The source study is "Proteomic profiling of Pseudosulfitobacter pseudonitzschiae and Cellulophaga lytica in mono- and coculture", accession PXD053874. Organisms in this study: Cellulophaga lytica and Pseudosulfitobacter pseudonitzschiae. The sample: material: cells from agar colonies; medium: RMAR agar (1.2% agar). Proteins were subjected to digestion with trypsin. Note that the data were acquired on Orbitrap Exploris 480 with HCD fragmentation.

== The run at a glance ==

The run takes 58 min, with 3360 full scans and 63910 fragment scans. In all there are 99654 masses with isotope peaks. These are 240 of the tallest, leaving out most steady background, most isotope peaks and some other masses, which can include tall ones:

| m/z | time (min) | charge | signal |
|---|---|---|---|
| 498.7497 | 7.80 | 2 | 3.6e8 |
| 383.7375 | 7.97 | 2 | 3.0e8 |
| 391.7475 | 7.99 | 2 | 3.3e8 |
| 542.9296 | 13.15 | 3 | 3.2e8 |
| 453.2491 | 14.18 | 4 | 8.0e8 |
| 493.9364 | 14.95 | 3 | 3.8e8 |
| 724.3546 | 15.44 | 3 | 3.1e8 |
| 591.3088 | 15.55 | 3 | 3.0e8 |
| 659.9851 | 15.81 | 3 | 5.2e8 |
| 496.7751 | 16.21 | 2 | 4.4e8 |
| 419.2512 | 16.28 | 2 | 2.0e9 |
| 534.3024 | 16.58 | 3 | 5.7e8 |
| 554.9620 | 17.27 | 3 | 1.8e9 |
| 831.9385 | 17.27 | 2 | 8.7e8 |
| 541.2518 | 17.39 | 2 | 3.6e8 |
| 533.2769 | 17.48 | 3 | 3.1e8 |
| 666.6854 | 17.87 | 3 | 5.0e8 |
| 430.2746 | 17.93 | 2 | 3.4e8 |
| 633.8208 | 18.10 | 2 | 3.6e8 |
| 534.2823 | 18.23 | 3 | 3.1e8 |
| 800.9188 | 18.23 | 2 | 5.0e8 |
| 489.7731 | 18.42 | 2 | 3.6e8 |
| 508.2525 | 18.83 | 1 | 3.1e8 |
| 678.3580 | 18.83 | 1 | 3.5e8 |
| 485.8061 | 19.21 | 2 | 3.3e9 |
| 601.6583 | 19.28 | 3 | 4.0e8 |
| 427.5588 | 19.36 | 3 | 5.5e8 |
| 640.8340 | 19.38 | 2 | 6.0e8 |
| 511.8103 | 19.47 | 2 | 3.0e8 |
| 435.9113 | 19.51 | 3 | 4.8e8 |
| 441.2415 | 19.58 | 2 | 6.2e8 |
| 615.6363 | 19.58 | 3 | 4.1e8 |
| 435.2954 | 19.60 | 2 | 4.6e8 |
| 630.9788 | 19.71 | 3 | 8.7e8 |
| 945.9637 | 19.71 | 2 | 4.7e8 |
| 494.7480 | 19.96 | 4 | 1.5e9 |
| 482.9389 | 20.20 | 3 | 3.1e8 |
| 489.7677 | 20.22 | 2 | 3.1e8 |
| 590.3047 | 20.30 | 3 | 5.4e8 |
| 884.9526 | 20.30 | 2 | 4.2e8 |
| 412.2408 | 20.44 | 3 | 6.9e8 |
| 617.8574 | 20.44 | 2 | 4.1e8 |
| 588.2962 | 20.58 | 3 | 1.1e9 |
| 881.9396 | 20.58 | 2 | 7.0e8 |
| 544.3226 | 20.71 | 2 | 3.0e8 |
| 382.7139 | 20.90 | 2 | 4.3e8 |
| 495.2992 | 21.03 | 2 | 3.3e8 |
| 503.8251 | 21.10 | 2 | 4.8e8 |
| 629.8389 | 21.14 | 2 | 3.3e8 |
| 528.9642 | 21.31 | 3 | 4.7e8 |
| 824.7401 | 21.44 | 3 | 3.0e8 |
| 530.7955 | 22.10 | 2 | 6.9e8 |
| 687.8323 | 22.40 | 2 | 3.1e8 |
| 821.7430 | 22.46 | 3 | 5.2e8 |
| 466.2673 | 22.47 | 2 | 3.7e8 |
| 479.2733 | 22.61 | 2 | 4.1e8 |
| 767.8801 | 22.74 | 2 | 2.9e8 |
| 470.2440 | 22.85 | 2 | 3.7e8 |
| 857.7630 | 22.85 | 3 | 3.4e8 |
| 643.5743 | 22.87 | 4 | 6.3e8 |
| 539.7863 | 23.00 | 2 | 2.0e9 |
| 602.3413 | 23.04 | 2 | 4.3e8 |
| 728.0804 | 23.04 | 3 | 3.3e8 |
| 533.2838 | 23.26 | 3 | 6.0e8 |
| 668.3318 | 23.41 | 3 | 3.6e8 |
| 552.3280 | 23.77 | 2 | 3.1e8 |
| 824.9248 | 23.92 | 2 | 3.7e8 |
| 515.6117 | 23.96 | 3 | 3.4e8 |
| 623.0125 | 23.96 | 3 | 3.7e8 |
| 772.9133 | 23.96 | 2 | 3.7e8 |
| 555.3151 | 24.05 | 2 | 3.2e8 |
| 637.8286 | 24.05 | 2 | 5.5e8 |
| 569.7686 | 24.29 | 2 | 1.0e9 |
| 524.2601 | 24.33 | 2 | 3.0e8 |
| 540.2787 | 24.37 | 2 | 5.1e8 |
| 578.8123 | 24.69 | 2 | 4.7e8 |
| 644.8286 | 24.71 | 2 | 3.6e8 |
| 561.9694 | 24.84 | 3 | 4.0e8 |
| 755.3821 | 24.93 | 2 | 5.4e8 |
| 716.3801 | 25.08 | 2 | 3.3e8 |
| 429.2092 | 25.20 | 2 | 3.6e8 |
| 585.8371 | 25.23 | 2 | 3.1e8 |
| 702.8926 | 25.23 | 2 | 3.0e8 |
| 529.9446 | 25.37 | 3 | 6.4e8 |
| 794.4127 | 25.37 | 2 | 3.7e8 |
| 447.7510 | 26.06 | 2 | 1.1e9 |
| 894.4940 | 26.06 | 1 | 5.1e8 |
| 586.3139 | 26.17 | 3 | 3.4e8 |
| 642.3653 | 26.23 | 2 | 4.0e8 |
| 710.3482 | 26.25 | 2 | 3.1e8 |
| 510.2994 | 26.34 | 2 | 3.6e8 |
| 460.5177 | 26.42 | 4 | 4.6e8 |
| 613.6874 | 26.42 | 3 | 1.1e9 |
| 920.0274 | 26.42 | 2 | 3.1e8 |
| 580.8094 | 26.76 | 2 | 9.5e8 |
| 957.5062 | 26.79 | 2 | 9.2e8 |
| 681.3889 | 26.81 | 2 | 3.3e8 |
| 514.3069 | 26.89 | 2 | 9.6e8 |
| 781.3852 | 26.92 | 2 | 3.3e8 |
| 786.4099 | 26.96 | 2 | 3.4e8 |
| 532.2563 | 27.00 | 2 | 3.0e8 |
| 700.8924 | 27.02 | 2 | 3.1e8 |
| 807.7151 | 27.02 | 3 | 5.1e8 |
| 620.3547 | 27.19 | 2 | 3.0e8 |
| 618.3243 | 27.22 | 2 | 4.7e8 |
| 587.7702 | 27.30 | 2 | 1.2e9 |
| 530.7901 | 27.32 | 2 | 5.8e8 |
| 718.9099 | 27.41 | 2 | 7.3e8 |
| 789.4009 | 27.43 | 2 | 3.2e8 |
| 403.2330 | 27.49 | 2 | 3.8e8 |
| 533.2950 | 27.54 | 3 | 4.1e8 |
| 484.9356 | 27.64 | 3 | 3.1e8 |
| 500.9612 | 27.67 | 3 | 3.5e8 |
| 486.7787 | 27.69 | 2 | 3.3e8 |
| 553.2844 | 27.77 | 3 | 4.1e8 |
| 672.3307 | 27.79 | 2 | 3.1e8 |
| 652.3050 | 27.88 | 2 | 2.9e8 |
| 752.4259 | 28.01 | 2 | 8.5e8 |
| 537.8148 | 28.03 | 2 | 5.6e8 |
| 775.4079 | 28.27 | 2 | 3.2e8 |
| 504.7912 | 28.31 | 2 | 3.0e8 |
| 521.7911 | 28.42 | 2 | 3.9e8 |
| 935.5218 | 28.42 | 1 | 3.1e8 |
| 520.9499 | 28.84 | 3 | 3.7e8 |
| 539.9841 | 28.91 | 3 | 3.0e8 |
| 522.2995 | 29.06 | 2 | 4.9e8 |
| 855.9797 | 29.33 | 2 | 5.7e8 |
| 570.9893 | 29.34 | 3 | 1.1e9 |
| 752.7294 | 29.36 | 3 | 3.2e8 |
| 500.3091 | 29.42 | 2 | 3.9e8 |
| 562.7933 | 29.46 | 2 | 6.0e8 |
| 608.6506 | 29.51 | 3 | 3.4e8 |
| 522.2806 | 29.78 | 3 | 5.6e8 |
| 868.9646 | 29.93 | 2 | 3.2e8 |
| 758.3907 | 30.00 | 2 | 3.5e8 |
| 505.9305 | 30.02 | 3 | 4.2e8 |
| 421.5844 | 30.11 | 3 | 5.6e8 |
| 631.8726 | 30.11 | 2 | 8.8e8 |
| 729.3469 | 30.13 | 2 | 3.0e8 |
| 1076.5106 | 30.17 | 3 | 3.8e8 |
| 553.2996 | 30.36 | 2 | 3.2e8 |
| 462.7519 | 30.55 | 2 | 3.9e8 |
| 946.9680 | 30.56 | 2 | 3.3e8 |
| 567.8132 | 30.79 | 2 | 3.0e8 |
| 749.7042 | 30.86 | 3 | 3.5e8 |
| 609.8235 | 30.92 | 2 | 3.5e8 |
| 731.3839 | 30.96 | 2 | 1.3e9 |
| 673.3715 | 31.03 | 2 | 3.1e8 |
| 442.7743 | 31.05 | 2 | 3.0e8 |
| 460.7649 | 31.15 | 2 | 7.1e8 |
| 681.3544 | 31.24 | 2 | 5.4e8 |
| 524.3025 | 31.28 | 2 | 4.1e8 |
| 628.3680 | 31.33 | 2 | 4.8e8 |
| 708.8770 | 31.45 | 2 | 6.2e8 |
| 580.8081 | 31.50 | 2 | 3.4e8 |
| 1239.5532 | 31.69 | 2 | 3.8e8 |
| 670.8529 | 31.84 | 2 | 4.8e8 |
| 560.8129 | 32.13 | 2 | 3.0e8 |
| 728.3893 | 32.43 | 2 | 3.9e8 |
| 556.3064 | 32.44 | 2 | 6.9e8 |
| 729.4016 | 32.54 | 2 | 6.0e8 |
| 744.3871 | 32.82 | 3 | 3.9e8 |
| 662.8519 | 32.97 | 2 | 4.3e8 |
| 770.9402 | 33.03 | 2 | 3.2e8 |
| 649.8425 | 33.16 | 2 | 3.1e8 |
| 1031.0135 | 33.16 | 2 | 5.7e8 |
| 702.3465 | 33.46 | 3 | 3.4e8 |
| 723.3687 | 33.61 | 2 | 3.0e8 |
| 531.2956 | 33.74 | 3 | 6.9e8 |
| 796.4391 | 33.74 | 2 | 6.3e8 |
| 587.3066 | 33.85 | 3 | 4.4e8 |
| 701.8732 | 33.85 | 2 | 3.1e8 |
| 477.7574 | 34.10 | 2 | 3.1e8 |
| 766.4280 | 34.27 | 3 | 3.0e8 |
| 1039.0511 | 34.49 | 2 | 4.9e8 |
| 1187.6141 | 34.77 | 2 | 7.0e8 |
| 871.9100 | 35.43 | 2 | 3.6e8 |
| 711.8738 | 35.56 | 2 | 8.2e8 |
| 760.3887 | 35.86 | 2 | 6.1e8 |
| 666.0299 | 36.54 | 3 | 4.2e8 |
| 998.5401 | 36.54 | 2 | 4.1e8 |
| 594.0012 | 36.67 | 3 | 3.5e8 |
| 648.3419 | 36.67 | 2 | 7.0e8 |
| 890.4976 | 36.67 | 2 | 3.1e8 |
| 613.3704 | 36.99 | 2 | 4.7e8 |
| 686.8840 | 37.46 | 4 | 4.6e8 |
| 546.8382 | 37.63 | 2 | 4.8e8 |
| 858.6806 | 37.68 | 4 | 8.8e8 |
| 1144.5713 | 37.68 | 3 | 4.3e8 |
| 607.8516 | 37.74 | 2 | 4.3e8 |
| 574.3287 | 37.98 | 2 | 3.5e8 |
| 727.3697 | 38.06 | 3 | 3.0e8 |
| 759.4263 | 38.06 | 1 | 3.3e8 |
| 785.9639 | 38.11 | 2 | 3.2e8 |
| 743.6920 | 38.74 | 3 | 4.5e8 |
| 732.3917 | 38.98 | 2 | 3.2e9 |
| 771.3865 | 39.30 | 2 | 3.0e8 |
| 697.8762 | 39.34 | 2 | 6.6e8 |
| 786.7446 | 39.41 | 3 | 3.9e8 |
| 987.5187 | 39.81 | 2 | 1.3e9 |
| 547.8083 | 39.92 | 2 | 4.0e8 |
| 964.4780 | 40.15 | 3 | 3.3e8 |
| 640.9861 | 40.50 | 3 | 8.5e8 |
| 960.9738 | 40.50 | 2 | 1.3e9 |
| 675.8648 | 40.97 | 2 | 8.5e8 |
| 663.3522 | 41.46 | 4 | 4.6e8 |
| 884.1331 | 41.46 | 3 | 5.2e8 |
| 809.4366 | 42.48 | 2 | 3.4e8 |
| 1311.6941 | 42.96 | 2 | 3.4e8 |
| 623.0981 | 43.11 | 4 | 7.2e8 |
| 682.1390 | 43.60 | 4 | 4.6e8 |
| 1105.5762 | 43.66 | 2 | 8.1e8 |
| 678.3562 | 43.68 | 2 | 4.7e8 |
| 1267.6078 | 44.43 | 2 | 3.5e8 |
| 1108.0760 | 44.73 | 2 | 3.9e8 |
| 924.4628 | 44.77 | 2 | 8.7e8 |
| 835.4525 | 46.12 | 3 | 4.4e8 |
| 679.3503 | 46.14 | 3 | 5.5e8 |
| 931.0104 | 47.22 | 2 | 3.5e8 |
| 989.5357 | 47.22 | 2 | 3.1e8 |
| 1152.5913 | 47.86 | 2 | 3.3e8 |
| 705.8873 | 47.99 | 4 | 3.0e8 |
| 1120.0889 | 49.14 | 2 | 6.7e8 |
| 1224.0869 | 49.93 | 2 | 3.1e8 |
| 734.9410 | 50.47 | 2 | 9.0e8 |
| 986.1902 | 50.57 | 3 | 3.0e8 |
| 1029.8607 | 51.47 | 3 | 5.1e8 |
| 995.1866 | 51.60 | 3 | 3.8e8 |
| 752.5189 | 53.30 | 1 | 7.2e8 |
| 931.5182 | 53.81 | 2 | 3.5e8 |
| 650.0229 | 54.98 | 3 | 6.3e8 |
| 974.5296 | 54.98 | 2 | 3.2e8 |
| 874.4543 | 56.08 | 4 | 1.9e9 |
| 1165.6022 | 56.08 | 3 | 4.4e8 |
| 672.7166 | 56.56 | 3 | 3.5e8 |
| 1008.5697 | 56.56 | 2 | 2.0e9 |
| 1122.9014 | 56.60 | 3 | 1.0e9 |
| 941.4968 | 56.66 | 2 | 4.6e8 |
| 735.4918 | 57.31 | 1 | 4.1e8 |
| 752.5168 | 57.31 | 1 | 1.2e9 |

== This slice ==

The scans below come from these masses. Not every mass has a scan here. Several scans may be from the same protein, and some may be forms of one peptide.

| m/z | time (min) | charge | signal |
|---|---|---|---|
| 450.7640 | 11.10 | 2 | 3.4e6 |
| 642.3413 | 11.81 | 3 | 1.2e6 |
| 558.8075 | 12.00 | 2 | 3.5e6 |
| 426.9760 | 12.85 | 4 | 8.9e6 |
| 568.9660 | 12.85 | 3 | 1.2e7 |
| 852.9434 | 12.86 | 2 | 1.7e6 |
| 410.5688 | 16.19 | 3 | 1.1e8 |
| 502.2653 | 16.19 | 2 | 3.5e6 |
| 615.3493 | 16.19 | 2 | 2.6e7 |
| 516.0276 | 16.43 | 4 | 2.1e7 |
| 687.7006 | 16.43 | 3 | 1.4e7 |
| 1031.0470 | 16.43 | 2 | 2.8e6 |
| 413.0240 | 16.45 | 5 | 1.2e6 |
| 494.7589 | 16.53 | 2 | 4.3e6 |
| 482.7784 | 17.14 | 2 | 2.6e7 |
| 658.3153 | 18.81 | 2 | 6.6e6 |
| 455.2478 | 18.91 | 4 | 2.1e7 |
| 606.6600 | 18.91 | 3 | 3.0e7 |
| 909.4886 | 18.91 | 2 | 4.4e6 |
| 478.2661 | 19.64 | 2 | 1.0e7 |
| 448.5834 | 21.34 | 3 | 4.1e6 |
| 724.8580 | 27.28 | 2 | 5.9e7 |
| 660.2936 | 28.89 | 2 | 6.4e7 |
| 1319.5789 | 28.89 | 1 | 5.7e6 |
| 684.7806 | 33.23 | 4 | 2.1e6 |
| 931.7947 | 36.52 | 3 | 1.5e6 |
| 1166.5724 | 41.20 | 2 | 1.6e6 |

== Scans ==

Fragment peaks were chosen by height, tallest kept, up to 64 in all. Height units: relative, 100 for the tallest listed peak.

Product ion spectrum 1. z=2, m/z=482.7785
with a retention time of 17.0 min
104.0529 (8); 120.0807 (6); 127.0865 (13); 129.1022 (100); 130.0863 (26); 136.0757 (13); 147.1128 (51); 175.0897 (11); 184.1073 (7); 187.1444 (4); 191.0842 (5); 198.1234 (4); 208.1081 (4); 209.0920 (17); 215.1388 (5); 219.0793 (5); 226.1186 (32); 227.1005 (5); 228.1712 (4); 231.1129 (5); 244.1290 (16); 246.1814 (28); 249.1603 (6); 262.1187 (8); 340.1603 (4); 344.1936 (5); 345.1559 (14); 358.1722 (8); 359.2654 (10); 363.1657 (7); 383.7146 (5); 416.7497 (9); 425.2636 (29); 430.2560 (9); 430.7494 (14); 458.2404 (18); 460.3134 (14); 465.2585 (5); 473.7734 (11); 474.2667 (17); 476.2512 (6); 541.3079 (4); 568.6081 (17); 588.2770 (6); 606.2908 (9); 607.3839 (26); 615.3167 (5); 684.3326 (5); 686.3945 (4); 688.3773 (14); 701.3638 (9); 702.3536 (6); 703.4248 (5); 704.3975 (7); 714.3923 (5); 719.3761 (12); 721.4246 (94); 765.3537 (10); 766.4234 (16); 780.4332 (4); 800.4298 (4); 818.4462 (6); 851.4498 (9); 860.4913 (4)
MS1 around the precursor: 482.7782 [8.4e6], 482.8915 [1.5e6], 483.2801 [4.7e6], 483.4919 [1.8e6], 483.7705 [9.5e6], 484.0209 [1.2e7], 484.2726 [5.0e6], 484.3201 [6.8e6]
Peptide: DKNFTIVK
P(correct): 99%
Matched peaks: 147.1128: y_1, 246.1814: y_2, 359.2654: y_3, 460.3134: y_4, 607.3839: y_5, 721.4246: y_6, 425.2636: y_7++, 244.1290: b_2, 358.1722: b_3, 606.2908: b_5, 719.3761: b_6, 818.4462: b_7, 129.1022: y_1-H2O, 130.0863: y_1-NH3, 228.1712: y_2-H2O, 704.3975: y_6-NH3, 416.7497: y_7-NH3++, 226.1186: b_2-H2O, 227.1005: b_2-NH3, 340.1603: b_3-H2O, 588.2770: b_5-H2O, 701.3638: b_6-H2O, 800.4298: b_7-H2O, 473.7734: prec-H2O++, 474.2667: prec-NH3++, 187.1444: int(TI-CO), 215.1388: int(TI), 262.1187: int(NF), 345.1559: int(NFT-H2O), 363.1657: int(NFT), 476.2512: int(NFTI), 120.0807: Imm-F

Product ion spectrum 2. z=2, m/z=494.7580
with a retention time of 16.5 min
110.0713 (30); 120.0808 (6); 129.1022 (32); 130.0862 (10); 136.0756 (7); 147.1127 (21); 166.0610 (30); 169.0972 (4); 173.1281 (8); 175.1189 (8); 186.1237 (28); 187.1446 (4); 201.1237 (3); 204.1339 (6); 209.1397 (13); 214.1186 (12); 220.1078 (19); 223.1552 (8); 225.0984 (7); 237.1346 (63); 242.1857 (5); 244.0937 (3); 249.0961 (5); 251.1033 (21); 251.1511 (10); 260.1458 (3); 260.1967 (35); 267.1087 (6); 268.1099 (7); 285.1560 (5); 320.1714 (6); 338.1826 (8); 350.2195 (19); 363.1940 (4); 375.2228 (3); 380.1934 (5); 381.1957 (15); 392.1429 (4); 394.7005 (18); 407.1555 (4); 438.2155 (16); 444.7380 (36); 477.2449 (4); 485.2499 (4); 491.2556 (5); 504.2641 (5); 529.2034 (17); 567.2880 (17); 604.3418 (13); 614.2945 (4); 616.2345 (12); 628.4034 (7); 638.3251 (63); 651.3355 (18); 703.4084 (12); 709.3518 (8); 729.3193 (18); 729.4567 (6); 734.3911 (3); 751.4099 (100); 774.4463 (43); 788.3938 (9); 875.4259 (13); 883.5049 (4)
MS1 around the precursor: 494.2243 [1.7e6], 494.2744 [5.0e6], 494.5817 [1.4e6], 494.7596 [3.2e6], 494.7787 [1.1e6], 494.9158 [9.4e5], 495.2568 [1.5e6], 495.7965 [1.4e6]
Peptide: ISHFEDLK
P(correct): 99%
Matched peaks: 147.1127: y_1, 260.1967: y_2, 375.2228: y_3, 504.2641: y_4, 651.3355: y_5, 788.3938: y_6, 394.7005: y_6++, 875.4259: y_7, 438.2155: y_7++, 201.1237: b_2, 338.1826: b_3, 485.2499: b_4, 614.2945: b_5, 729.3193: b_6, 129.1022: y_1-H2O, 130.0862: y_1-NH3, 242.1857: y_2-H2O, 320.1714: b_3-H2O, 173.1281: a_2, 392.1429: int(FED), 529.2034: int(HFED), 110.0713: Imm-H, 120.0808: Imm-F

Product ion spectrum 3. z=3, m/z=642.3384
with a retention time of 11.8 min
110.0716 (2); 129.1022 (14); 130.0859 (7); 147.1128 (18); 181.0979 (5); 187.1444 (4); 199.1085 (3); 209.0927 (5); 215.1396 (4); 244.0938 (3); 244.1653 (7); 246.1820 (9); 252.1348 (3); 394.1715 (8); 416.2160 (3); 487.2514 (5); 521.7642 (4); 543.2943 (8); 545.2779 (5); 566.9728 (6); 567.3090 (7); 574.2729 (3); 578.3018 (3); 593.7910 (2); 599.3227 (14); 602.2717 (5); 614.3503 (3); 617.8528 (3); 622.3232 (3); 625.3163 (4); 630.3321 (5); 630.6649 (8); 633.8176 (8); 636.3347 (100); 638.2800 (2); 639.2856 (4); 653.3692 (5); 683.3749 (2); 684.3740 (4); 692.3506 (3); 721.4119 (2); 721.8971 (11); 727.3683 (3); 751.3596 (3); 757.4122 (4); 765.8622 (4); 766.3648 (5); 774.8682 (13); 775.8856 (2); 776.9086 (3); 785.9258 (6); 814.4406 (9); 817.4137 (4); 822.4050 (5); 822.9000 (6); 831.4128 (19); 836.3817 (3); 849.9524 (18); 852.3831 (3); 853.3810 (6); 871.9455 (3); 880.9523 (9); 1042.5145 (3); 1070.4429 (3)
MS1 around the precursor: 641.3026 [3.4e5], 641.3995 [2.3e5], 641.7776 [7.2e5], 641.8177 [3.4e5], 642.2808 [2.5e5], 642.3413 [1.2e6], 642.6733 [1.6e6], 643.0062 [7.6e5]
Relative to scan 1, this peptide measures about 960.45 Da heavier. The peaks in common include scan 1's y_1, y_2 and y_6.
Peptide: EPAGGAHANRDKNFTIVK
P(correct): 99%
Matched peaks: 147.1128: y_1, 246.1820: y_2, 721.4119: y_6, 617.8528: y_10++, 653.3692: y_11++, 721.8971: y_12++, 757.4122: y_13++, 785.9258: y_14++, 814.4406: y_15++, 543.2943: y_15+++, 849.9524: y_16++, 566.9728: y_16+++, 599.3227: y_17+++, 129.1022: y_1-H2O, 130.0859: y_1-NH3, 776.9086: y_14-H2O++, 209.0927: b_2-H2O, 394.1715: b_5-H2O, 602.2717: b_7-H2O, 593.7910: b_12-H2O++, 774.8682: b_15-H2O++, 831.4128: b_16-H2O++, 880.9523: b_17-H2O++, 199.1085: a_2, 636.3347: prec-H2O+++, 187.1444: int(TI-CO), 215.1396: int(TI), 110.0716: Imm-H, 567.3090: y_16+++ isotope

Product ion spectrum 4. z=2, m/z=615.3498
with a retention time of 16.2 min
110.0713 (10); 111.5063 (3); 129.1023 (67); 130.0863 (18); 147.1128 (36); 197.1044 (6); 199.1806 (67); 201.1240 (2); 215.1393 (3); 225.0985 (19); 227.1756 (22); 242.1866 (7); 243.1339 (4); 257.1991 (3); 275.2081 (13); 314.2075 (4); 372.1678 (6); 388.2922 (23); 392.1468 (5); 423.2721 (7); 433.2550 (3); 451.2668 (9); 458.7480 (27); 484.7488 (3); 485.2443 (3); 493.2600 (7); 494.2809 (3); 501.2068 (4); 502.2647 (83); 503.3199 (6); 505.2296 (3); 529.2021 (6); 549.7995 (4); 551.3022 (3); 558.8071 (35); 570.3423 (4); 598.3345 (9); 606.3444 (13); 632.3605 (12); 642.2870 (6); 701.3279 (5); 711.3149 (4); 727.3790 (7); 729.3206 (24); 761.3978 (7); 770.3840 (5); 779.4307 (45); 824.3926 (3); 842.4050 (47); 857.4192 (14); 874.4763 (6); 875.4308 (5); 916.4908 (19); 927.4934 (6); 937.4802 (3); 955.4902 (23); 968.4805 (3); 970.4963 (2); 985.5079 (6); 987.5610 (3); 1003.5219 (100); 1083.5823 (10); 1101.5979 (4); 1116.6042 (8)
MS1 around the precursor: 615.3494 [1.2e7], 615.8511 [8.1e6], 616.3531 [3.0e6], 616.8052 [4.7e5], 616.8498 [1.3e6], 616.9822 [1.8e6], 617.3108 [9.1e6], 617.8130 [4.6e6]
Relative to scan 2, this peptide measures about 241.18 Da heavier. Recurring here: scan 2's y_1. Shifted by that mass, divided by the ion's charge: that scan's y_7 to 1116.6042 (y_9 here), y_7++ to 558.8071 (y_9++ here).
Peptide: IISHFEDLKK
P(correct): 99%
Matched peaks: 147.1128: y_1, 275.2081: y_2, 388.2922: y_3, 503.3199: y_4, 632.3605: y_5, 779.4307: y_6, 916.4908: y_7, 458.7480: y_7++, 1003.5219: y_8, 502.2647: y_8++, 1116.6042: y_9, 558.8071: y_9++, 227.1756: b_2, 314.2075: b_3, 451.2668: b_4, 598.3345: b_5, 727.3790: b_6, 842.4050: b_7, 955.4902: b_8, 1083.5823: b_9, 129.1023: y_1-H2O, 130.0863: y_1-NH3, 257.1991: y_2-H2O, 985.5079: y_8-H2O, 493.2600: y_8-H2O++, 549.7995: y_9-H2O++, 433.2550: b_4-H2O, 824.3926: b_7-H2O, 937.4802: b_8-H2O, 199.1806: a_2, 423.2721: a_4, 570.3423: a_5, 927.4934: a_8, 606.3444: prec-H2O++, 197.1044: int(SH-CO), 201.1240: int(IS), 225.0985: int(SH), 242.1866: int(LK), 372.1678: int(SHF), 392.1468: int(FED), 501.2068: int(SHFE), 505.2296: int(FEDL), 529.2021: int(HFED), 110.0713: Imm-H

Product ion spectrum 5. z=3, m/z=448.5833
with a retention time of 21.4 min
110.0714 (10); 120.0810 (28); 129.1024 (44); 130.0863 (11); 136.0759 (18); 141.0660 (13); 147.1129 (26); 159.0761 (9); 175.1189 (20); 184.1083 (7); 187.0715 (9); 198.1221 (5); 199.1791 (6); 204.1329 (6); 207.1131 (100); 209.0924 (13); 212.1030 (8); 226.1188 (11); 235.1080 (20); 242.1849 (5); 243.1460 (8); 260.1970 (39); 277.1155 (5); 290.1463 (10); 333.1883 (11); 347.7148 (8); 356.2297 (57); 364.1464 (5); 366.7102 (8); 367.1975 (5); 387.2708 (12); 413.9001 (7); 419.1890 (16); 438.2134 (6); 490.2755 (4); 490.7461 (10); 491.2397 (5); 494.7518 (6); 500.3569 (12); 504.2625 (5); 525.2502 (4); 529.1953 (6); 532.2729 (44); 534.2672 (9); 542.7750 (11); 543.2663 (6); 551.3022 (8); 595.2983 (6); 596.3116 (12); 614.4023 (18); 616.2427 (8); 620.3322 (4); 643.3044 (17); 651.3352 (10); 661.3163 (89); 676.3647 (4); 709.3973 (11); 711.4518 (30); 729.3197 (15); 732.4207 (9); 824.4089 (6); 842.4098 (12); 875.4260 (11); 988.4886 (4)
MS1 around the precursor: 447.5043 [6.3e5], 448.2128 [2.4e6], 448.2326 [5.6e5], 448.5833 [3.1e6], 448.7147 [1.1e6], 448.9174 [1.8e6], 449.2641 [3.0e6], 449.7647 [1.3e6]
Against scan 2, this peptide measures about 355.23 Da heavier. Shared peaks include scan 2's y_1, y_2, y_4, y_5, y_7 and y_7++.
Peptide: NKIISHFEDLK
P(correct): 99%
Matched peaks: 147.1129: y_1, 260.1970: y_2, 504.2625: y_4, 651.3352: y_5, 875.4260: y_7, 438.2134: y_7++, 551.3022: y_9++, 243.1460: b_2, 356.2297: b_3, 542.7750: b_9++, 129.1024: y_1-H2O, 130.0863: y_1-NH3, 242.1849: y_2-H2O, 226.1188: b_2-NH3, 534.2672: b_9-NH3++, 110.0714: Imm-H, 120.0810: Imm-F
Further peaks fit a co-eluting peptide: ADPNILVR, 2+, precursor 449.26. Ions: 175.1189: y_1, 187.0715: b_2, 387.2708: y_3, 500.3569: y_4, 614.4023: y_5, 711.4518: y_6

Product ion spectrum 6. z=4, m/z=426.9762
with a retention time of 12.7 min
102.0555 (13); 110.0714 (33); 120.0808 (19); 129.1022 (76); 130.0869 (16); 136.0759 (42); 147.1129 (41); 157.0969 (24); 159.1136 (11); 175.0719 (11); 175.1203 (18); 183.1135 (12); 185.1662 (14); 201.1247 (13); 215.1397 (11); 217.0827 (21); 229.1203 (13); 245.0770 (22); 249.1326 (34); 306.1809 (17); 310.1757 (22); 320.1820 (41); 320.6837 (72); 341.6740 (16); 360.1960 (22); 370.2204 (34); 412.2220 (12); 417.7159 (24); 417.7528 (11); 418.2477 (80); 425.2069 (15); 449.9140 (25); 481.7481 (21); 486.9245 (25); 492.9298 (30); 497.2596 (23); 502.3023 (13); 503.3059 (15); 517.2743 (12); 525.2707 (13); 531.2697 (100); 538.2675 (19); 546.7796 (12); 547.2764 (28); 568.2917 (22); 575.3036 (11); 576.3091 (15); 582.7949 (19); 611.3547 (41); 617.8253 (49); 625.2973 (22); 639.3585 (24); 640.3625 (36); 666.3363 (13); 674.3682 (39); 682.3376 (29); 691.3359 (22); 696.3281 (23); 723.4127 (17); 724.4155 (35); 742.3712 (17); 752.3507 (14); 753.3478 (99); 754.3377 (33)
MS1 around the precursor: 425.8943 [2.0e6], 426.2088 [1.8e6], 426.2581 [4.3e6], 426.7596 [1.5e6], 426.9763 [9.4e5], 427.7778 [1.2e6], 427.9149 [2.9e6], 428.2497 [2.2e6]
Peptide: IDEIVREPAGGAHANR
P(correct): 99%
Matched peaks: 175.1203: y_1, 360.1960: y_3, 497.2596: y_4, 249.1326: y_4++, 568.2917: y_5, 682.3376: y_7, 341.6740: y_7++, 617.8253: y_12++, 412.2220: y_12+++, 674.3682: y_13++, 449.9140: y_13+++, 492.9298: y_14+++, 531.2697: y_15+++, 229.1203: b_2, 201.1247: a_2, 102.0555: Imm-E, 110.0714: Imm-H

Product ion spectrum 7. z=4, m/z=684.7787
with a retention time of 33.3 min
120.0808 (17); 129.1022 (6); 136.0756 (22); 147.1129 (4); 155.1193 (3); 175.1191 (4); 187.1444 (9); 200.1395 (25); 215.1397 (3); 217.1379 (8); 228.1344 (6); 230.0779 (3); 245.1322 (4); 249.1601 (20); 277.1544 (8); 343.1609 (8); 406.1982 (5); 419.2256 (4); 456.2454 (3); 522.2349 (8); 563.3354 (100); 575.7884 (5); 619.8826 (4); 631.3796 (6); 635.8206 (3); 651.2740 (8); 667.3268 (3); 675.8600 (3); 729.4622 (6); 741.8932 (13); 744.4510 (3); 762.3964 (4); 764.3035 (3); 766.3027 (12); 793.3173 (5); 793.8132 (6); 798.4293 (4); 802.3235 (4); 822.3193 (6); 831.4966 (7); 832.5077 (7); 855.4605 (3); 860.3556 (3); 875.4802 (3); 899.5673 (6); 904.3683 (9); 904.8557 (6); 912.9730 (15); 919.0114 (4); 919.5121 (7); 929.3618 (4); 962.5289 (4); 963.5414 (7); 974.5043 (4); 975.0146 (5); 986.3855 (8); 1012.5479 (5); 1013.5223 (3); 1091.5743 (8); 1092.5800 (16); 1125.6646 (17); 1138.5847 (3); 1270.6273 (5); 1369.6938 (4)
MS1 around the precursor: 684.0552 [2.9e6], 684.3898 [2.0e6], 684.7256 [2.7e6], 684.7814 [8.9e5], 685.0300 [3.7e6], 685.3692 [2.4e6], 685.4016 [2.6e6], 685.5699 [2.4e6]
Peptide: unknown
A peptide near this m/z would explain some peaks: YIEMSLSGNIIK, 2+, precursor 684.37. Ions: 147.1129: y_1, 277.1544: b_2, 406.1982: b_3, 631.3796: y_6, 831.4966: y_8, 962.5289: y_9, 1091.5743: y_10

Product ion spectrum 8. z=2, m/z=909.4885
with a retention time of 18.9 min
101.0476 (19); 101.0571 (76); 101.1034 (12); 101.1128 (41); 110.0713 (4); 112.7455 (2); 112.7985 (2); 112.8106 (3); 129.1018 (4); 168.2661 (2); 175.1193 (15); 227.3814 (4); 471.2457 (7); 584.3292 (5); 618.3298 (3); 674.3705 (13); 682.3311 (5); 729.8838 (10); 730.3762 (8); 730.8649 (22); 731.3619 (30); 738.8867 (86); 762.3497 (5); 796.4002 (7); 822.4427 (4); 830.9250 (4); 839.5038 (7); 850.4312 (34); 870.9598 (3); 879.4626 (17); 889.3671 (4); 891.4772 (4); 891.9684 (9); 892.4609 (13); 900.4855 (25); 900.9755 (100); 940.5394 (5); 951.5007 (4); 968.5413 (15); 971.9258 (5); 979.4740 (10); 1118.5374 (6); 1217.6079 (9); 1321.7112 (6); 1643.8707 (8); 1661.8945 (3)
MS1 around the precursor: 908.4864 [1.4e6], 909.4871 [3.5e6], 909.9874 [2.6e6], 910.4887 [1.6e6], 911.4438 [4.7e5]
Against scan 6, the neutral mass is about 113.09 Da heavier. Shared peaks include scan 6's y_1, y_7 and y_13++.
Peptide: LIDEIVREPAGGAHANR
P(correct): 99%
Matched peaks: 175.1193: y_1, 682.3311: y_7, 850.4312: y_9, 979.4740: y_10, 674.3705: y_13++, 738.8867: y_14++, 796.4002: y_15++, 471.2457: b_4, 584.3292: b_5, 839.5038: b_7, 968.5413: b_8, 1321.7112: b_13, 729.8838: b_14++, 1643.8707: b_16, 1118.5374: y_11-NH3, 1217.6079: y_12-NH3, 730.3762: y_14-NH3++, 900.4855: prec-H2O++, 900.9755: prec-NH3++, 110.0713: Imm-H

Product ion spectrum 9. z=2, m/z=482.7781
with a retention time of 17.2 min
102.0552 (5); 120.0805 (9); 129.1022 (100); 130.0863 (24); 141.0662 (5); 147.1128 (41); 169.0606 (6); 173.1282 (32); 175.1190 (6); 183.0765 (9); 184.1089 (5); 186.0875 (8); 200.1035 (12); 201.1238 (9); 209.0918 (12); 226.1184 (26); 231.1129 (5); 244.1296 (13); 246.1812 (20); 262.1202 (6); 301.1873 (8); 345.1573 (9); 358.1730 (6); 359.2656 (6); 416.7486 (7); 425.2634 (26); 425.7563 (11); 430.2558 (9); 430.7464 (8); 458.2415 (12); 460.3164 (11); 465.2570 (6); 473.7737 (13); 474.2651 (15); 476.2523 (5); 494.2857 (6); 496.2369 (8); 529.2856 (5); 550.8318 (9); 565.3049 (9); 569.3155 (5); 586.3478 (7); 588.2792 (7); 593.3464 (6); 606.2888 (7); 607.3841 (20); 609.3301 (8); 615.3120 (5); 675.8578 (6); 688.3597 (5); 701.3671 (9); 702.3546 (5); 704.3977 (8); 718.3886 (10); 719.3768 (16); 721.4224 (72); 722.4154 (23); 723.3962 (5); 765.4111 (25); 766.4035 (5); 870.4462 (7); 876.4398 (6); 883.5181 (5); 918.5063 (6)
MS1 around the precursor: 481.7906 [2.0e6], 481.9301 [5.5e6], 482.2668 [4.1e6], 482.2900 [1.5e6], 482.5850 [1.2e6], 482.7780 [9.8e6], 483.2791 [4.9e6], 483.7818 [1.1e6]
Same precursor as scan 1 and at about the same time. Recurring here: that scan's b_6, y_1, y_2, y_3, y_4, y_5, y_6 and y_7++.
Peptide: DKNFTIVK
P(correct): 99%
Matched peaks: 147.1128: y_1, 246.1812: y_2, 359.2656: y_3, 460.3164: y_4, 607.3841: y_5, 721.4224: y_6, 425.2634: y_7++, 244.1296: b_2, 358.1730: b_3, 606.2888: b_5, 719.3768: b_6, 129.1022: y_1-H2O, 130.0863: y_1-NH3, 704.3977: y_6-NH3, 416.7486: y_7-NH3++, 226.1184: b_2-H2O, 588.2792: b_5-H2O, 701.3671: b_6-H2O, 473.7737: prec-H2O++, 474.2651: prec-NH3++, 262.1202: int(NF), 476.2523: int(NFTI), 120.0805: Imm-F

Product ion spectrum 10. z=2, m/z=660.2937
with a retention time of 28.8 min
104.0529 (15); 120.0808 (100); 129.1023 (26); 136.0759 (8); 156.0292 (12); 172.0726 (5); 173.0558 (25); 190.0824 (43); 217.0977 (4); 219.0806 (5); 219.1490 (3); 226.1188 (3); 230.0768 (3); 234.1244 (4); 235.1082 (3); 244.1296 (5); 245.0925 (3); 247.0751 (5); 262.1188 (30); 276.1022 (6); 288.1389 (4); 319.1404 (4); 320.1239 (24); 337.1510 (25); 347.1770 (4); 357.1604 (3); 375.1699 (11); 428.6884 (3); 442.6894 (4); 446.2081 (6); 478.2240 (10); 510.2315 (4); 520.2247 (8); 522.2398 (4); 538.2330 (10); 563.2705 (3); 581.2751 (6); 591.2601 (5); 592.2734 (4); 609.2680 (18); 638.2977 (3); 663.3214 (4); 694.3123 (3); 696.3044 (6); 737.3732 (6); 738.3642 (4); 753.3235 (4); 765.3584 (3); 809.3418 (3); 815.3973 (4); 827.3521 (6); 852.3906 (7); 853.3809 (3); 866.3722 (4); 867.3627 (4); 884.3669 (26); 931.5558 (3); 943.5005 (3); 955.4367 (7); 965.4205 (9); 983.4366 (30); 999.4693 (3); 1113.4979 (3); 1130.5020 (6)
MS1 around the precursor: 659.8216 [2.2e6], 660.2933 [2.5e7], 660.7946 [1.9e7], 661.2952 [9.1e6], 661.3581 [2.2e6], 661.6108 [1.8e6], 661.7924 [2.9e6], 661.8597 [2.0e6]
Peptide: MDKYASMGVFNG
P(correct): 99%
Matched peaks: 190.0824: y_2, 337.1510: y_3, 247.0751: b_2, 375.1699: b_3, 538.2330: b_4, 609.2680: b_5, 696.3044: b_6, 827.3521: b_7, 884.3669: b_8, 442.6894: b_8++, 983.4366: b_9, 1130.5020: b_10, 172.0726: y_2-H2O, 173.0558: y_2-NH3, 319.1404: y_3-H2O, 320.1239: y_3-NH3, 357.1604: b_3-H2O, 520.2247: b_4-H2O, 591.2601: b_5-H2O, 809.3418: b_7-H2O, 965.4205: b_9-H2O, 219.0806: a_2, 347.1770: a_3, 581.2751: a_5, 955.4367: a_9, 234.1244: int(FN-CO), 235.1082: int(YA), 244.1296: int(DK), 262.1188: int(FN), 276.1022: int(SMG), 288.1389: int(MGV), 104.0529: Imm-M, 120.0808: Imm-F, 136.0759: Imm-Y

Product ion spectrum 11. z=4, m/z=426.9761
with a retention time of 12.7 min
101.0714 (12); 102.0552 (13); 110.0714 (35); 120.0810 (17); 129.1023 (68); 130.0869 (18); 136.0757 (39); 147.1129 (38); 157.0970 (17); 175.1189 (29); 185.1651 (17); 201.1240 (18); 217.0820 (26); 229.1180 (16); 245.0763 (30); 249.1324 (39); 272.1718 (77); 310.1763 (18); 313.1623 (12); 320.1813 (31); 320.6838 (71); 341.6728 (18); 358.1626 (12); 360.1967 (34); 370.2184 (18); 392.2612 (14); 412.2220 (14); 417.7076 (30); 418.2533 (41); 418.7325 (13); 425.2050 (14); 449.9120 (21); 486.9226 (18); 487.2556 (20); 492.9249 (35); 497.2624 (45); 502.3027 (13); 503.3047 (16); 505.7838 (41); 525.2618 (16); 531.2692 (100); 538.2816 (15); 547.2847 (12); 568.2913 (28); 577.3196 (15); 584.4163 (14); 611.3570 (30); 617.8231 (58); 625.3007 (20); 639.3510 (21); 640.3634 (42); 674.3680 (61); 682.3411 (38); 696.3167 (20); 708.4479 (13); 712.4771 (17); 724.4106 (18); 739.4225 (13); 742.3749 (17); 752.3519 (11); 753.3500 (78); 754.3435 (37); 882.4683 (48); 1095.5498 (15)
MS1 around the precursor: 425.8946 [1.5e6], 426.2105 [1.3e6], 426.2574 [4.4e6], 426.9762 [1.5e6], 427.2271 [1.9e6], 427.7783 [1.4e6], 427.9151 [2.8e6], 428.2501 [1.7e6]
Same precursor as scan 6 and at about the same time. Recurring here: scan 6's y_7, y_7++, y_12++, y_12+++, y_13++, y_13+++, y_14+++ and y_15+++.
Peptide: IDEIVREPAGGAHANR
P(correct): 99%
Matched peaks: 175.1189: y_1, 360.1967: y_3, 497.2624: y_4, 249.1324: y_4++, 568.2913: y_5, 313.1623: y_6++, 682.3411: y_7, 341.6728: y_7++, 617.8231: y_12++, 412.2220: y_12+++, 674.3680: y_13++, 449.9120: y_13+++, 492.9249: y_14+++, 531.2692: y_15+++, 229.1180: b_2, 358.1626: b_3, 201.1240: a_2, 102.0552: Imm-E, 110.0714: Imm-H

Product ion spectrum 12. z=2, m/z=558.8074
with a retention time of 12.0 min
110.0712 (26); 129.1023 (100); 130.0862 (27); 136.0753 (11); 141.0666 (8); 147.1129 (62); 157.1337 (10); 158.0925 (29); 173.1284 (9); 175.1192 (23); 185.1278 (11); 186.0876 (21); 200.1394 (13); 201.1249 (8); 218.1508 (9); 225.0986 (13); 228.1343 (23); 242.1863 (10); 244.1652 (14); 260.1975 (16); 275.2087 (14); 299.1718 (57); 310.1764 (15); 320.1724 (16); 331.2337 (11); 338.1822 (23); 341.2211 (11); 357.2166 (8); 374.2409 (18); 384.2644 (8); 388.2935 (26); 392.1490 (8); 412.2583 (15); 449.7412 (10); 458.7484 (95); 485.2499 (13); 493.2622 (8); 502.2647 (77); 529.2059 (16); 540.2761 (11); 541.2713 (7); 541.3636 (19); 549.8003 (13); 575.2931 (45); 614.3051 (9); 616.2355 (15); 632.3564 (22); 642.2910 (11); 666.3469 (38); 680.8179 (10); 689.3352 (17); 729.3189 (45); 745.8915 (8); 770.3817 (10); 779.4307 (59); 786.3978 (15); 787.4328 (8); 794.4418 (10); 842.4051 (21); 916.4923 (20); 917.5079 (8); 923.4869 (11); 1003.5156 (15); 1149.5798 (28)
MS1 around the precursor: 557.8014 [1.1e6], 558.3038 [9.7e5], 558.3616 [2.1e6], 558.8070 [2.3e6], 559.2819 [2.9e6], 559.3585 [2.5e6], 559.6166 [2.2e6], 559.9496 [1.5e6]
Against scan 4, this peptide measures about 113.08 Da lighter. Recurring here: scan 4's y_2, y_3, y_5, y_6, y_7, y_7++, y_8 and y_8++. Shifted by that mass: that scan's b_3 to 201.1249 (b_2 here), b_4 to 338.1822 (b_3 here), b_5 to 485.2499 (b_4 here), b_7 to 729.3189 (b_6 here), b_8 to 842.4051 (b_7 here).
Peptide: ISHFEDLKK
P(correct): 99%
Matched peaks: 147.1129: y_1, 275.2087: y_2, 388.2935: y_3, 632.3564: y_5, 779.4307: y_6, 916.4923: y_7, 458.7484: y_7++, 1003.5156: y_8, 502.2647: y_8++, 201.1249: b_2, 338.1822: b_3, 485.2499: b_4, 729.3189: b_6, 842.4051: b_7, 129.1023: y_1-H2O, 130.0862: y_1-NH3, 449.7412: y_7-H2O++, 493.2622: y_8-H2O++, 320.1724: b_3-H2O, 173.1284: a_2, 549.8003: prec-H2O++, 225.0986: int(SH), 242.1863: int(LK), 357.2166: int(DLK), 529.2059: int(HFED), 110.0712: Imm-H

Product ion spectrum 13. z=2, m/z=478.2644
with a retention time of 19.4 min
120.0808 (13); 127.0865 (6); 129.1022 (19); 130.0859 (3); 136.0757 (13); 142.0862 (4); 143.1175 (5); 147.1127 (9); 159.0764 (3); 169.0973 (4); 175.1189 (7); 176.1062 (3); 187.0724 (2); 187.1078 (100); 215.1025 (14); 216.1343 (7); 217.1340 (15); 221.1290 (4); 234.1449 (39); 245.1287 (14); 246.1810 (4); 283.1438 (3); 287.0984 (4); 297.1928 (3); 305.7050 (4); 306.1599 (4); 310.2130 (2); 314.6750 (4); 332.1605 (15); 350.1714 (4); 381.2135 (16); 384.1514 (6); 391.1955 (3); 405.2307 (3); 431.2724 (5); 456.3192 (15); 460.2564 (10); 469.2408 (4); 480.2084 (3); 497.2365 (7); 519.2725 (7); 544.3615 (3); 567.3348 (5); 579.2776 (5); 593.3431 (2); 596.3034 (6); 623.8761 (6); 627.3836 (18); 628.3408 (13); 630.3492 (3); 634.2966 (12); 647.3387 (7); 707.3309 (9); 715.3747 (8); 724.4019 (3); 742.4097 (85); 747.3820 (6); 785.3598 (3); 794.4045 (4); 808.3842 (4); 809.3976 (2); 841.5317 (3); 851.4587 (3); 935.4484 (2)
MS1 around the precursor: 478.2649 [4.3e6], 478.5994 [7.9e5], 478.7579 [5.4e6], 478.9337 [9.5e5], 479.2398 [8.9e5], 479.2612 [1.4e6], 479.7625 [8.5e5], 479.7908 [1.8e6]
Peptide: no peptide assigned

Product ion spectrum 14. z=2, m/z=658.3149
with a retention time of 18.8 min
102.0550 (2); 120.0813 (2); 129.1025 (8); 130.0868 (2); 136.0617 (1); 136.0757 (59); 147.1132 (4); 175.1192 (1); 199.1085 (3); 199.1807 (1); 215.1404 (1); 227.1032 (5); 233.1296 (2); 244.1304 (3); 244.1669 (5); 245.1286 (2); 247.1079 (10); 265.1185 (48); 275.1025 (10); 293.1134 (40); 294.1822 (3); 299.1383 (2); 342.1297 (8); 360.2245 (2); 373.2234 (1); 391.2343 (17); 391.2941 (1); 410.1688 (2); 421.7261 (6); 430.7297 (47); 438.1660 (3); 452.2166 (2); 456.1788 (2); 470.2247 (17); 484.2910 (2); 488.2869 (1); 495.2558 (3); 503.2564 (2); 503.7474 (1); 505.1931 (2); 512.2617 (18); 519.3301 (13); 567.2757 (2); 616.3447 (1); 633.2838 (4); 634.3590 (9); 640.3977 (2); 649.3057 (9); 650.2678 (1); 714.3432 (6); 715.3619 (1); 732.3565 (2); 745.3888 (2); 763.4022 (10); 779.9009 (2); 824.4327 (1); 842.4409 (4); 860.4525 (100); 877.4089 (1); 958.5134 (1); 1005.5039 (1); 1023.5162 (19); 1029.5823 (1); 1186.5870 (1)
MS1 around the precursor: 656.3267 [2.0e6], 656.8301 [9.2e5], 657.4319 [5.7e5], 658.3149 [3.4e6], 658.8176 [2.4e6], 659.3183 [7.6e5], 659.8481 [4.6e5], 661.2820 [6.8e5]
Peptide: EYYPEDKPFK
P(correct): 99%
Matched peaks: 147.1132: y_1, 294.1822: y_2, 391.2343: y_3, 519.3301: y_4, 634.3590: y_5, 763.4022: y_6, 860.4525: y_7, 430.7297: y_7++, 1023.5162: y_8, 512.2617: y_8++, 1186.5870: y_9, 293.1134: b_2, 456.1788: b_3, 129.1025: y_1-H2O, 130.0868: y_1-NH3, 373.2234: y_3-H2O, 616.3447: y_5-H2O, 745.3888: y_6-H2O, 842.4409: y_7-H2O, 421.7261: y_7-H2O++, 1005.5039: y_8-H2O, 503.2564: y_8-H2O++, 503.7474: y_8-NH3++, 275.1025: b_2-H2O, 438.1660: b_3-H2O, 102.0550: a_1, 265.1185: a_2, 649.3057: prec-H2O++, 199.1085: int(PE-CO), 227.1032: int(PE), 244.1304: int(DK), 245.1286: int(PF), 342.1297: int(PED), 470.2247: int(PEDK), 505.1931: int(YPED), 567.2757: int(PEDKP), 714.3432: int(PEDKPF), 120.0813: Imm-F, 136.0757: Imm-Y

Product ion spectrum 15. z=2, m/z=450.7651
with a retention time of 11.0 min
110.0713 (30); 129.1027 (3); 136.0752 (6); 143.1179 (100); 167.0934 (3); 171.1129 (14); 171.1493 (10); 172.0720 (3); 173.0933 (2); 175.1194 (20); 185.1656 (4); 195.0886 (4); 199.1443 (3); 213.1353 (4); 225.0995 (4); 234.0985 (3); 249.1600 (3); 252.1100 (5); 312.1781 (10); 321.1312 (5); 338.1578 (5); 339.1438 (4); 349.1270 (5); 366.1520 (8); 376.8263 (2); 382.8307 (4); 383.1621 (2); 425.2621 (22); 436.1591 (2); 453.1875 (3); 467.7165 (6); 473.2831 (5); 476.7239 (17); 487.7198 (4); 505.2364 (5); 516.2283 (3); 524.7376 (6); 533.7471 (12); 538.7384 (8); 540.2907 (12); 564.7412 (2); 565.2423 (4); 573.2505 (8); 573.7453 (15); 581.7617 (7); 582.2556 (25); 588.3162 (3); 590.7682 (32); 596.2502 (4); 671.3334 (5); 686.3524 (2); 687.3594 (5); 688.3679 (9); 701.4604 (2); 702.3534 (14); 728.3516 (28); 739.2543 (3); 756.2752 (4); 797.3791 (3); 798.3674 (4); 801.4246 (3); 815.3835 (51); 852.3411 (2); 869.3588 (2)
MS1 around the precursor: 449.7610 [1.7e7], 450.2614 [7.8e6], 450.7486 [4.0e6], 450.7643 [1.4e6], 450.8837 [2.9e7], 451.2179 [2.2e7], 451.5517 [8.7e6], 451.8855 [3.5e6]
Peptide: no peptide assigned
A peptide near this m/z would explain some peaks: GLNGGHSGMDIHR, 3+, precursor 450.88. Ions: 171.1129: b_2, 175.1194: y_1, 312.1781: y_2, 425.2621: y_3, 540.2907: y_4, 671.3334: y_5, 728.3516: y_6, 815.3835: y_7

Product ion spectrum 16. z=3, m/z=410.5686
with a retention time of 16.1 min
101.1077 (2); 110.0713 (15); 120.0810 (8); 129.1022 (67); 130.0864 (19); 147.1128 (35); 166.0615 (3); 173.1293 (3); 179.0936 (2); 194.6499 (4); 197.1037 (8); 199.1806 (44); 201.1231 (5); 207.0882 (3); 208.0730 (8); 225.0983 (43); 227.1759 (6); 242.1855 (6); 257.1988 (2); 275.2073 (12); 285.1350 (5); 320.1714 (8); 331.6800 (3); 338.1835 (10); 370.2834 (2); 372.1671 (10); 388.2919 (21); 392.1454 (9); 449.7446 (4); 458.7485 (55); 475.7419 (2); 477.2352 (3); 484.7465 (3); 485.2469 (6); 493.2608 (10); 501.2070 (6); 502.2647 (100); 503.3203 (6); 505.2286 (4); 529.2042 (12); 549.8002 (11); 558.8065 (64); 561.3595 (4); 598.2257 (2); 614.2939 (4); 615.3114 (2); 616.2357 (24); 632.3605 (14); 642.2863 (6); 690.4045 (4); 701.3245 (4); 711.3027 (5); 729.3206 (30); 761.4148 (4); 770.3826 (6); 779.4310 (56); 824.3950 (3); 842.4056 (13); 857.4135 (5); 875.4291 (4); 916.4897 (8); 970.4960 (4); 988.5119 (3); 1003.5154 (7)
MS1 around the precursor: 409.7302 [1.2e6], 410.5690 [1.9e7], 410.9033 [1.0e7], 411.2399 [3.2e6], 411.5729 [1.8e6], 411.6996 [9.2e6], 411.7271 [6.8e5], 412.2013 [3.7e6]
Same neutral mass as scan 4, at another charge and at about the same time. The peaks in common include that scan's y_4, y_5, y_6, y_7, y_7++, y_8, y_8++ and y_9++.
Peptide: IISHFEDLKK
P(correct): 99%
Matched peaks: 147.1128: y_1, 275.2073: y_2, 388.2919: y_3, 194.6499: y_3++, 503.3203: y_4, 632.3605: y_5, 779.4310: y_6, 916.4897: y_7, 458.7485: y_7++, 1003.5154: y_8, 502.2647: y_8++, 558.8065: y_9++, 227.1759: b_2, 842.4056: b_7, 129.1022: y_1-H2O, 130.0864: y_1-NH3, 257.1988: y_2-H2O, 370.2834: y_3-H2O, 761.4148: y_6-H2O, 449.7446: y_7-H2O++, 493.2608: y_8-H2O++, 549.8002: y_9-H2O++, 824.3950: b_7-H2O, 199.1806: a_2, 173.1293: int(IS-CO), 197.1037: int(SH-CO), 201.1231: int(IS), 207.0882: int(SH-H2O), 225.0983: int(SH), 242.1855: int(LK), 285.1350: int(HF), 320.1714: int(ISH-H2O), 338.1835: int(ISH), 372.1671: int(SHF), 392.1454: int(FED), 501.2070: int(SHFE), 505.2286: int(FEDL), 529.2042: int(HFED), 101.1077: Imm-K, 110.0713: Imm-H, 120.0810: Imm-F

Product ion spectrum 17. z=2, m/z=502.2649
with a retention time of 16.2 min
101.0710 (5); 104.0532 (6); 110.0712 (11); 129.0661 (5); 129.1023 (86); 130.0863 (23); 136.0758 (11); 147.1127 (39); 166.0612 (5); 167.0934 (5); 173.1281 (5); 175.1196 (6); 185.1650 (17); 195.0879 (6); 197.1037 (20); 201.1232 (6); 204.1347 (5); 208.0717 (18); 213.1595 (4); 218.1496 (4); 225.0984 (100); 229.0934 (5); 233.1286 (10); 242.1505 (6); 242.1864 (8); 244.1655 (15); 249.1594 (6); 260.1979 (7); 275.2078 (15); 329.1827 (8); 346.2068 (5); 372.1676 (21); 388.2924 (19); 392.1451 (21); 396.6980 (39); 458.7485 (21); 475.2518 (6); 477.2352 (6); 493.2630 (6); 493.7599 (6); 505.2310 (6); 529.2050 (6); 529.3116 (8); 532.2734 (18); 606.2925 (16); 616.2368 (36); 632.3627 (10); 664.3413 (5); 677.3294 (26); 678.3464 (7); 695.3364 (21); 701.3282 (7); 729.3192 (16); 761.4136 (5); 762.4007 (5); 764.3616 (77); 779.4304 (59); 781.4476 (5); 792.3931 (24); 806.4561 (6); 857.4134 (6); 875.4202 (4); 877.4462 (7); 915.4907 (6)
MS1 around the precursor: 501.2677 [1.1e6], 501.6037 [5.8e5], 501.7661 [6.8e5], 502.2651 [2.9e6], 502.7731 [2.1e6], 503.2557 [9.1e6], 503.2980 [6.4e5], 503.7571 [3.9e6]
Against scan 12, the neutral mass is about 113.09 Da lighter. Shared peaks include scan 12's y_1, y_2, y_3, y_5, y_6 and y_7++. Moved by the same mass: that scan's b_3 to 225.0984 (b_2 here), b_4 to 372.1676 (b_3 here), b_6 to 616.2368 (b_5 here), b_7 to 729.3192 (b_6 here).
Peptide: SHFEDLKK
P(correct): 99%
Matched peaks: 147.1127: y_1, 275.2078: y_2, 388.2924: y_3, 632.3627: y_5, 779.4304: y_6, 458.7485: y_7++, 225.0984: b_2, 372.1676: b_3, 616.2368: b_5, 729.3192: b_6, 857.4134: b_7, 129.1023: y_1-H2O, 130.0863: y_1-NH3, 761.4136: y_6-H2O, 762.4007: y_6-NH3, 197.1037: a_2, 701.3282: a_6, 493.2630: prec-H2O++, 242.1864: int(LK), 392.1451: int(FED), 505.2310: int(FEDL), 529.2050: int(HFED), 110.0712: Imm-H, 493.7599: prec-H2O++ isotope

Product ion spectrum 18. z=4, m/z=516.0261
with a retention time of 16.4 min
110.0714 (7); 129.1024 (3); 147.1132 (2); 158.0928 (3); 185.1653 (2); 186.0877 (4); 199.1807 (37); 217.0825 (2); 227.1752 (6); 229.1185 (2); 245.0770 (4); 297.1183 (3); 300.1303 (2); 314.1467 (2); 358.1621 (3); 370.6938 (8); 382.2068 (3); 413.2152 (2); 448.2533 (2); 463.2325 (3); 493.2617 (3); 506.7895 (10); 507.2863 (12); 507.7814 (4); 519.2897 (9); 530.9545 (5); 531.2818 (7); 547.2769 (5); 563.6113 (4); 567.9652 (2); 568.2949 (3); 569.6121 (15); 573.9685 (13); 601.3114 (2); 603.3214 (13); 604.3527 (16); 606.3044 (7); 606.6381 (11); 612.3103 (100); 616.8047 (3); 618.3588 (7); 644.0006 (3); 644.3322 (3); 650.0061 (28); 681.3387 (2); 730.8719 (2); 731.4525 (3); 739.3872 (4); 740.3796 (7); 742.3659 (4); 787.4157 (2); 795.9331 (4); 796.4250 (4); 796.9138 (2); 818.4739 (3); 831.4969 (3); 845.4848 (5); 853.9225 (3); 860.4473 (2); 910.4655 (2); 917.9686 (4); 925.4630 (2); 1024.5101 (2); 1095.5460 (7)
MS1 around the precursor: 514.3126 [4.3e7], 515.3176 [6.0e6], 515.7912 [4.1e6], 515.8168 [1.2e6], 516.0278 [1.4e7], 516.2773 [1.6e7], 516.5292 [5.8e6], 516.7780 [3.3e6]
Against scan 8, the neutral mass is about 243.11 Da heavier. Shifted by that mass, divided by the ion's charge: that scan's y_7 to 925.4630 (y_9 here), y_13++ to 795.9331 (y_15++ here), y_14++ to 860.4473 (y_16++ here), y_15++ to 917.9686 (y_17++ here).
Peptide: LIDEIVREPAGGAHANRDK
P(correct): 99%
Matched peaks: 147.1132: y_1, 603.3214: y_5, 740.3796: y_6, 370.6938: y_6++, 925.4630: y_9, 463.2325: y_9++, 547.2769: y_11++, 739.3872: y_14++, 493.2617: y_14+++, 795.9331: y_15++, 530.9545: y_15+++, 860.4473: y_16++, 573.9685: y_16+++, 917.9686: y_17++, 612.3103: y_17+++, 650.0061: y_18+++, 227.1752: b_2, 129.1024: y_1-H2O, 681.3387: y_13-NH3++, 730.8719: y_14-NH3++, 787.4157: y_15-NH3++, 199.1807: a_2, 217.0825: int(DE-CO), 229.1185: int(ID), 245.0770: int(DE), 358.1621: int(IDE), 110.0714: Imm-H
Further peaks fit a co-eluting peptide: NANLVAVSSR, 2+, precursor 515.78. Ions: 186.0877: b_2, 300.1303: b_3, 413.2152: b_4, 448.2533: y_4, 519.2897: y_5, 618.3588: y_6, 845.4848: y_8

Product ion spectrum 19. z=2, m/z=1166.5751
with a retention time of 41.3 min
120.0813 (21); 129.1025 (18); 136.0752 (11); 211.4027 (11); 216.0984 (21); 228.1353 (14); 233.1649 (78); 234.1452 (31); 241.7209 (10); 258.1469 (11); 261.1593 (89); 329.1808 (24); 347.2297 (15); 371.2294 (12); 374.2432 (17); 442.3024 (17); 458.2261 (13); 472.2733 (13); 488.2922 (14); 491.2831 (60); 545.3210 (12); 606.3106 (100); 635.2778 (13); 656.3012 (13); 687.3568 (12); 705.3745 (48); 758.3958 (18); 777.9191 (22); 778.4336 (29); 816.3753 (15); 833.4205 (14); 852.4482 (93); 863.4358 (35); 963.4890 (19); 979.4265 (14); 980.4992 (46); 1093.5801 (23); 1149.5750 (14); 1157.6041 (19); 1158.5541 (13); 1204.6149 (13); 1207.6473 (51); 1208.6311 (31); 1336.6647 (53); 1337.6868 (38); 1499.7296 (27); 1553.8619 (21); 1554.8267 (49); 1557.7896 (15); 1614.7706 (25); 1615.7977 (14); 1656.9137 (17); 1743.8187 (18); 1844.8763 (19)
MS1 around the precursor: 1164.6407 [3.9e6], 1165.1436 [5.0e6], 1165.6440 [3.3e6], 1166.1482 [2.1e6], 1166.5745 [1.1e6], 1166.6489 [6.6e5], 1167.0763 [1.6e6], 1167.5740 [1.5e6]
Peptide: none found

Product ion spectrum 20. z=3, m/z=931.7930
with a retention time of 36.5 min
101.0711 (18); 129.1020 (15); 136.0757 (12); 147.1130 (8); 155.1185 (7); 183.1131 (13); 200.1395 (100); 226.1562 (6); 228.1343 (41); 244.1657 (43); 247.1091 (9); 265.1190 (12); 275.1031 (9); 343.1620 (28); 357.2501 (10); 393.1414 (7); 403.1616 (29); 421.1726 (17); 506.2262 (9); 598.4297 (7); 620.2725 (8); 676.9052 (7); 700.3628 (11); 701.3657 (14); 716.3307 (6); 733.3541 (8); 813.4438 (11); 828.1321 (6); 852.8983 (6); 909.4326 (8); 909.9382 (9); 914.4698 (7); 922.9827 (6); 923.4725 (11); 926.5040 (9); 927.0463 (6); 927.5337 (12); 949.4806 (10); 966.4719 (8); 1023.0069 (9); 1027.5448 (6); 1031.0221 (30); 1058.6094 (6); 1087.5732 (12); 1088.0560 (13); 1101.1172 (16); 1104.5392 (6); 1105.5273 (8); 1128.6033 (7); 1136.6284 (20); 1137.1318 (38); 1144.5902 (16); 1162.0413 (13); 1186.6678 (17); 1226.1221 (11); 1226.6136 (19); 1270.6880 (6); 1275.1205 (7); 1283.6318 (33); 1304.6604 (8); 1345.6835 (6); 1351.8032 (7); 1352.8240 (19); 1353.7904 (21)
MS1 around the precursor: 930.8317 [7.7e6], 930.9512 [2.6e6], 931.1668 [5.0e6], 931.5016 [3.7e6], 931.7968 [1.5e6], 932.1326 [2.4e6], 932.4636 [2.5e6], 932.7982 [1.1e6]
Peptide: NIDYNIYNTGHFALEEDADKIIPK
P(correct): 90%
Matched peaks: 147.1130: y_1, 244.1657: y_2, 357.2501: y_3, 598.4297: y_5, 1270.6880: y_11, 813.4438: y_14++, 949.4806: y_17++, 1031.0221: y_18++, 1087.5732: y_19++, 1144.5902: y_20++, 1226.1221: y_21++, 1283.6318: y_22++, 228.1343: b_2, 343.1620: b_3, 506.2262: b_4, 620.2725: b_5, 733.3541: b_6, 129.1020: y_1-H2O, 226.1562: y_2-H2O, 1275.1205: y_22-NH3++, 716.3307: b_6-NH3, 200.1395: a_2, 393.1414: int(DYN), 136.0757: Imm-Y, 1226.6136: y_21++ isotope

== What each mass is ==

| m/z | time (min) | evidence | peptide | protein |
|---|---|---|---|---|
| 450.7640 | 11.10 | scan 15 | no label | - |
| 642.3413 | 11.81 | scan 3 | EPAGGAHANRDKNFTIVK | accA |
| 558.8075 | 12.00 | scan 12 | ISHFEDLKK | accA |
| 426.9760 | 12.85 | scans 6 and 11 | IDEIVREPAGGAHANR | accA |
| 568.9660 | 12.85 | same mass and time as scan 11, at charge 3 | IDEIVREPAGGAHANR | accA |
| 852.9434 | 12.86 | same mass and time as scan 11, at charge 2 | IDEIVREPAGGAHANR | accA |
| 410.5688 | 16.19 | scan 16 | IISHFEDLKK | accA |
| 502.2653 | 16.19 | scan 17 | SHFEDLKK | accA |
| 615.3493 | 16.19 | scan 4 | IISHFEDLKK | accA |
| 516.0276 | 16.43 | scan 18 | LIDEIVREPAGGAHANRDK | accA |
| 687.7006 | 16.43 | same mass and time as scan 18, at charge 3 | LIDEIVREPAGGAHANRDK | accA |
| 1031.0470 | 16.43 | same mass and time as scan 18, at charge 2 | LIDEIVREPAGGAHANRDK | accA |
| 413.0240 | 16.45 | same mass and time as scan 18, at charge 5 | LIDEIVREPAGGAHANRDK | accA |
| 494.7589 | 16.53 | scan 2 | ISHFEDLK | accA |
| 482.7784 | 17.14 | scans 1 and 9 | DKNFTIVK | accA |
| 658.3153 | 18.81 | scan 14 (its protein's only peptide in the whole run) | EYYPEDKPFK | Lactoylglutathione lyase family protein (F0RI76) (rests on one peptide) |
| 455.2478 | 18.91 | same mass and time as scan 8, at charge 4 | LIDEIVREPAGGAHANR | accA |
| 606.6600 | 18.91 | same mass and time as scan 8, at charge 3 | LIDEIVREPAGGAHANR | accA |
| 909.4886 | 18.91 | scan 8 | LIDEIVREPAGGAHANR | accA |
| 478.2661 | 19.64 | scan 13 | no label | - |
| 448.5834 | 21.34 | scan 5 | NKIISHFEDLK | accA |
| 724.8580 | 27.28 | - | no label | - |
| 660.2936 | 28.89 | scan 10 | MDKYASMGVFNG | accA |
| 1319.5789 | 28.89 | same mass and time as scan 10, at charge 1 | MDKYASMGVFNG | accA |
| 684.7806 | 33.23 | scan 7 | no label | - |
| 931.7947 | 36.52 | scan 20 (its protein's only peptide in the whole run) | NIDYNIYNTGHFALEEDADKIIPK | Alpha/beta hydrolase fold protein (F0RE54) (rests on one peptide) |
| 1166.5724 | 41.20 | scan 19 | no label | - |

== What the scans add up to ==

- Scans 1, 2, 3, 4, 5, 6, 8, 9, 10, 11, 12, 16, 17 and 18: 11 peptides of Acetyl-coenzyme A carboxylase carboxyl transferase subunit alpha (accA, F0RH11). These scans cover residues 259-295 and 306-317 of its 317 residues.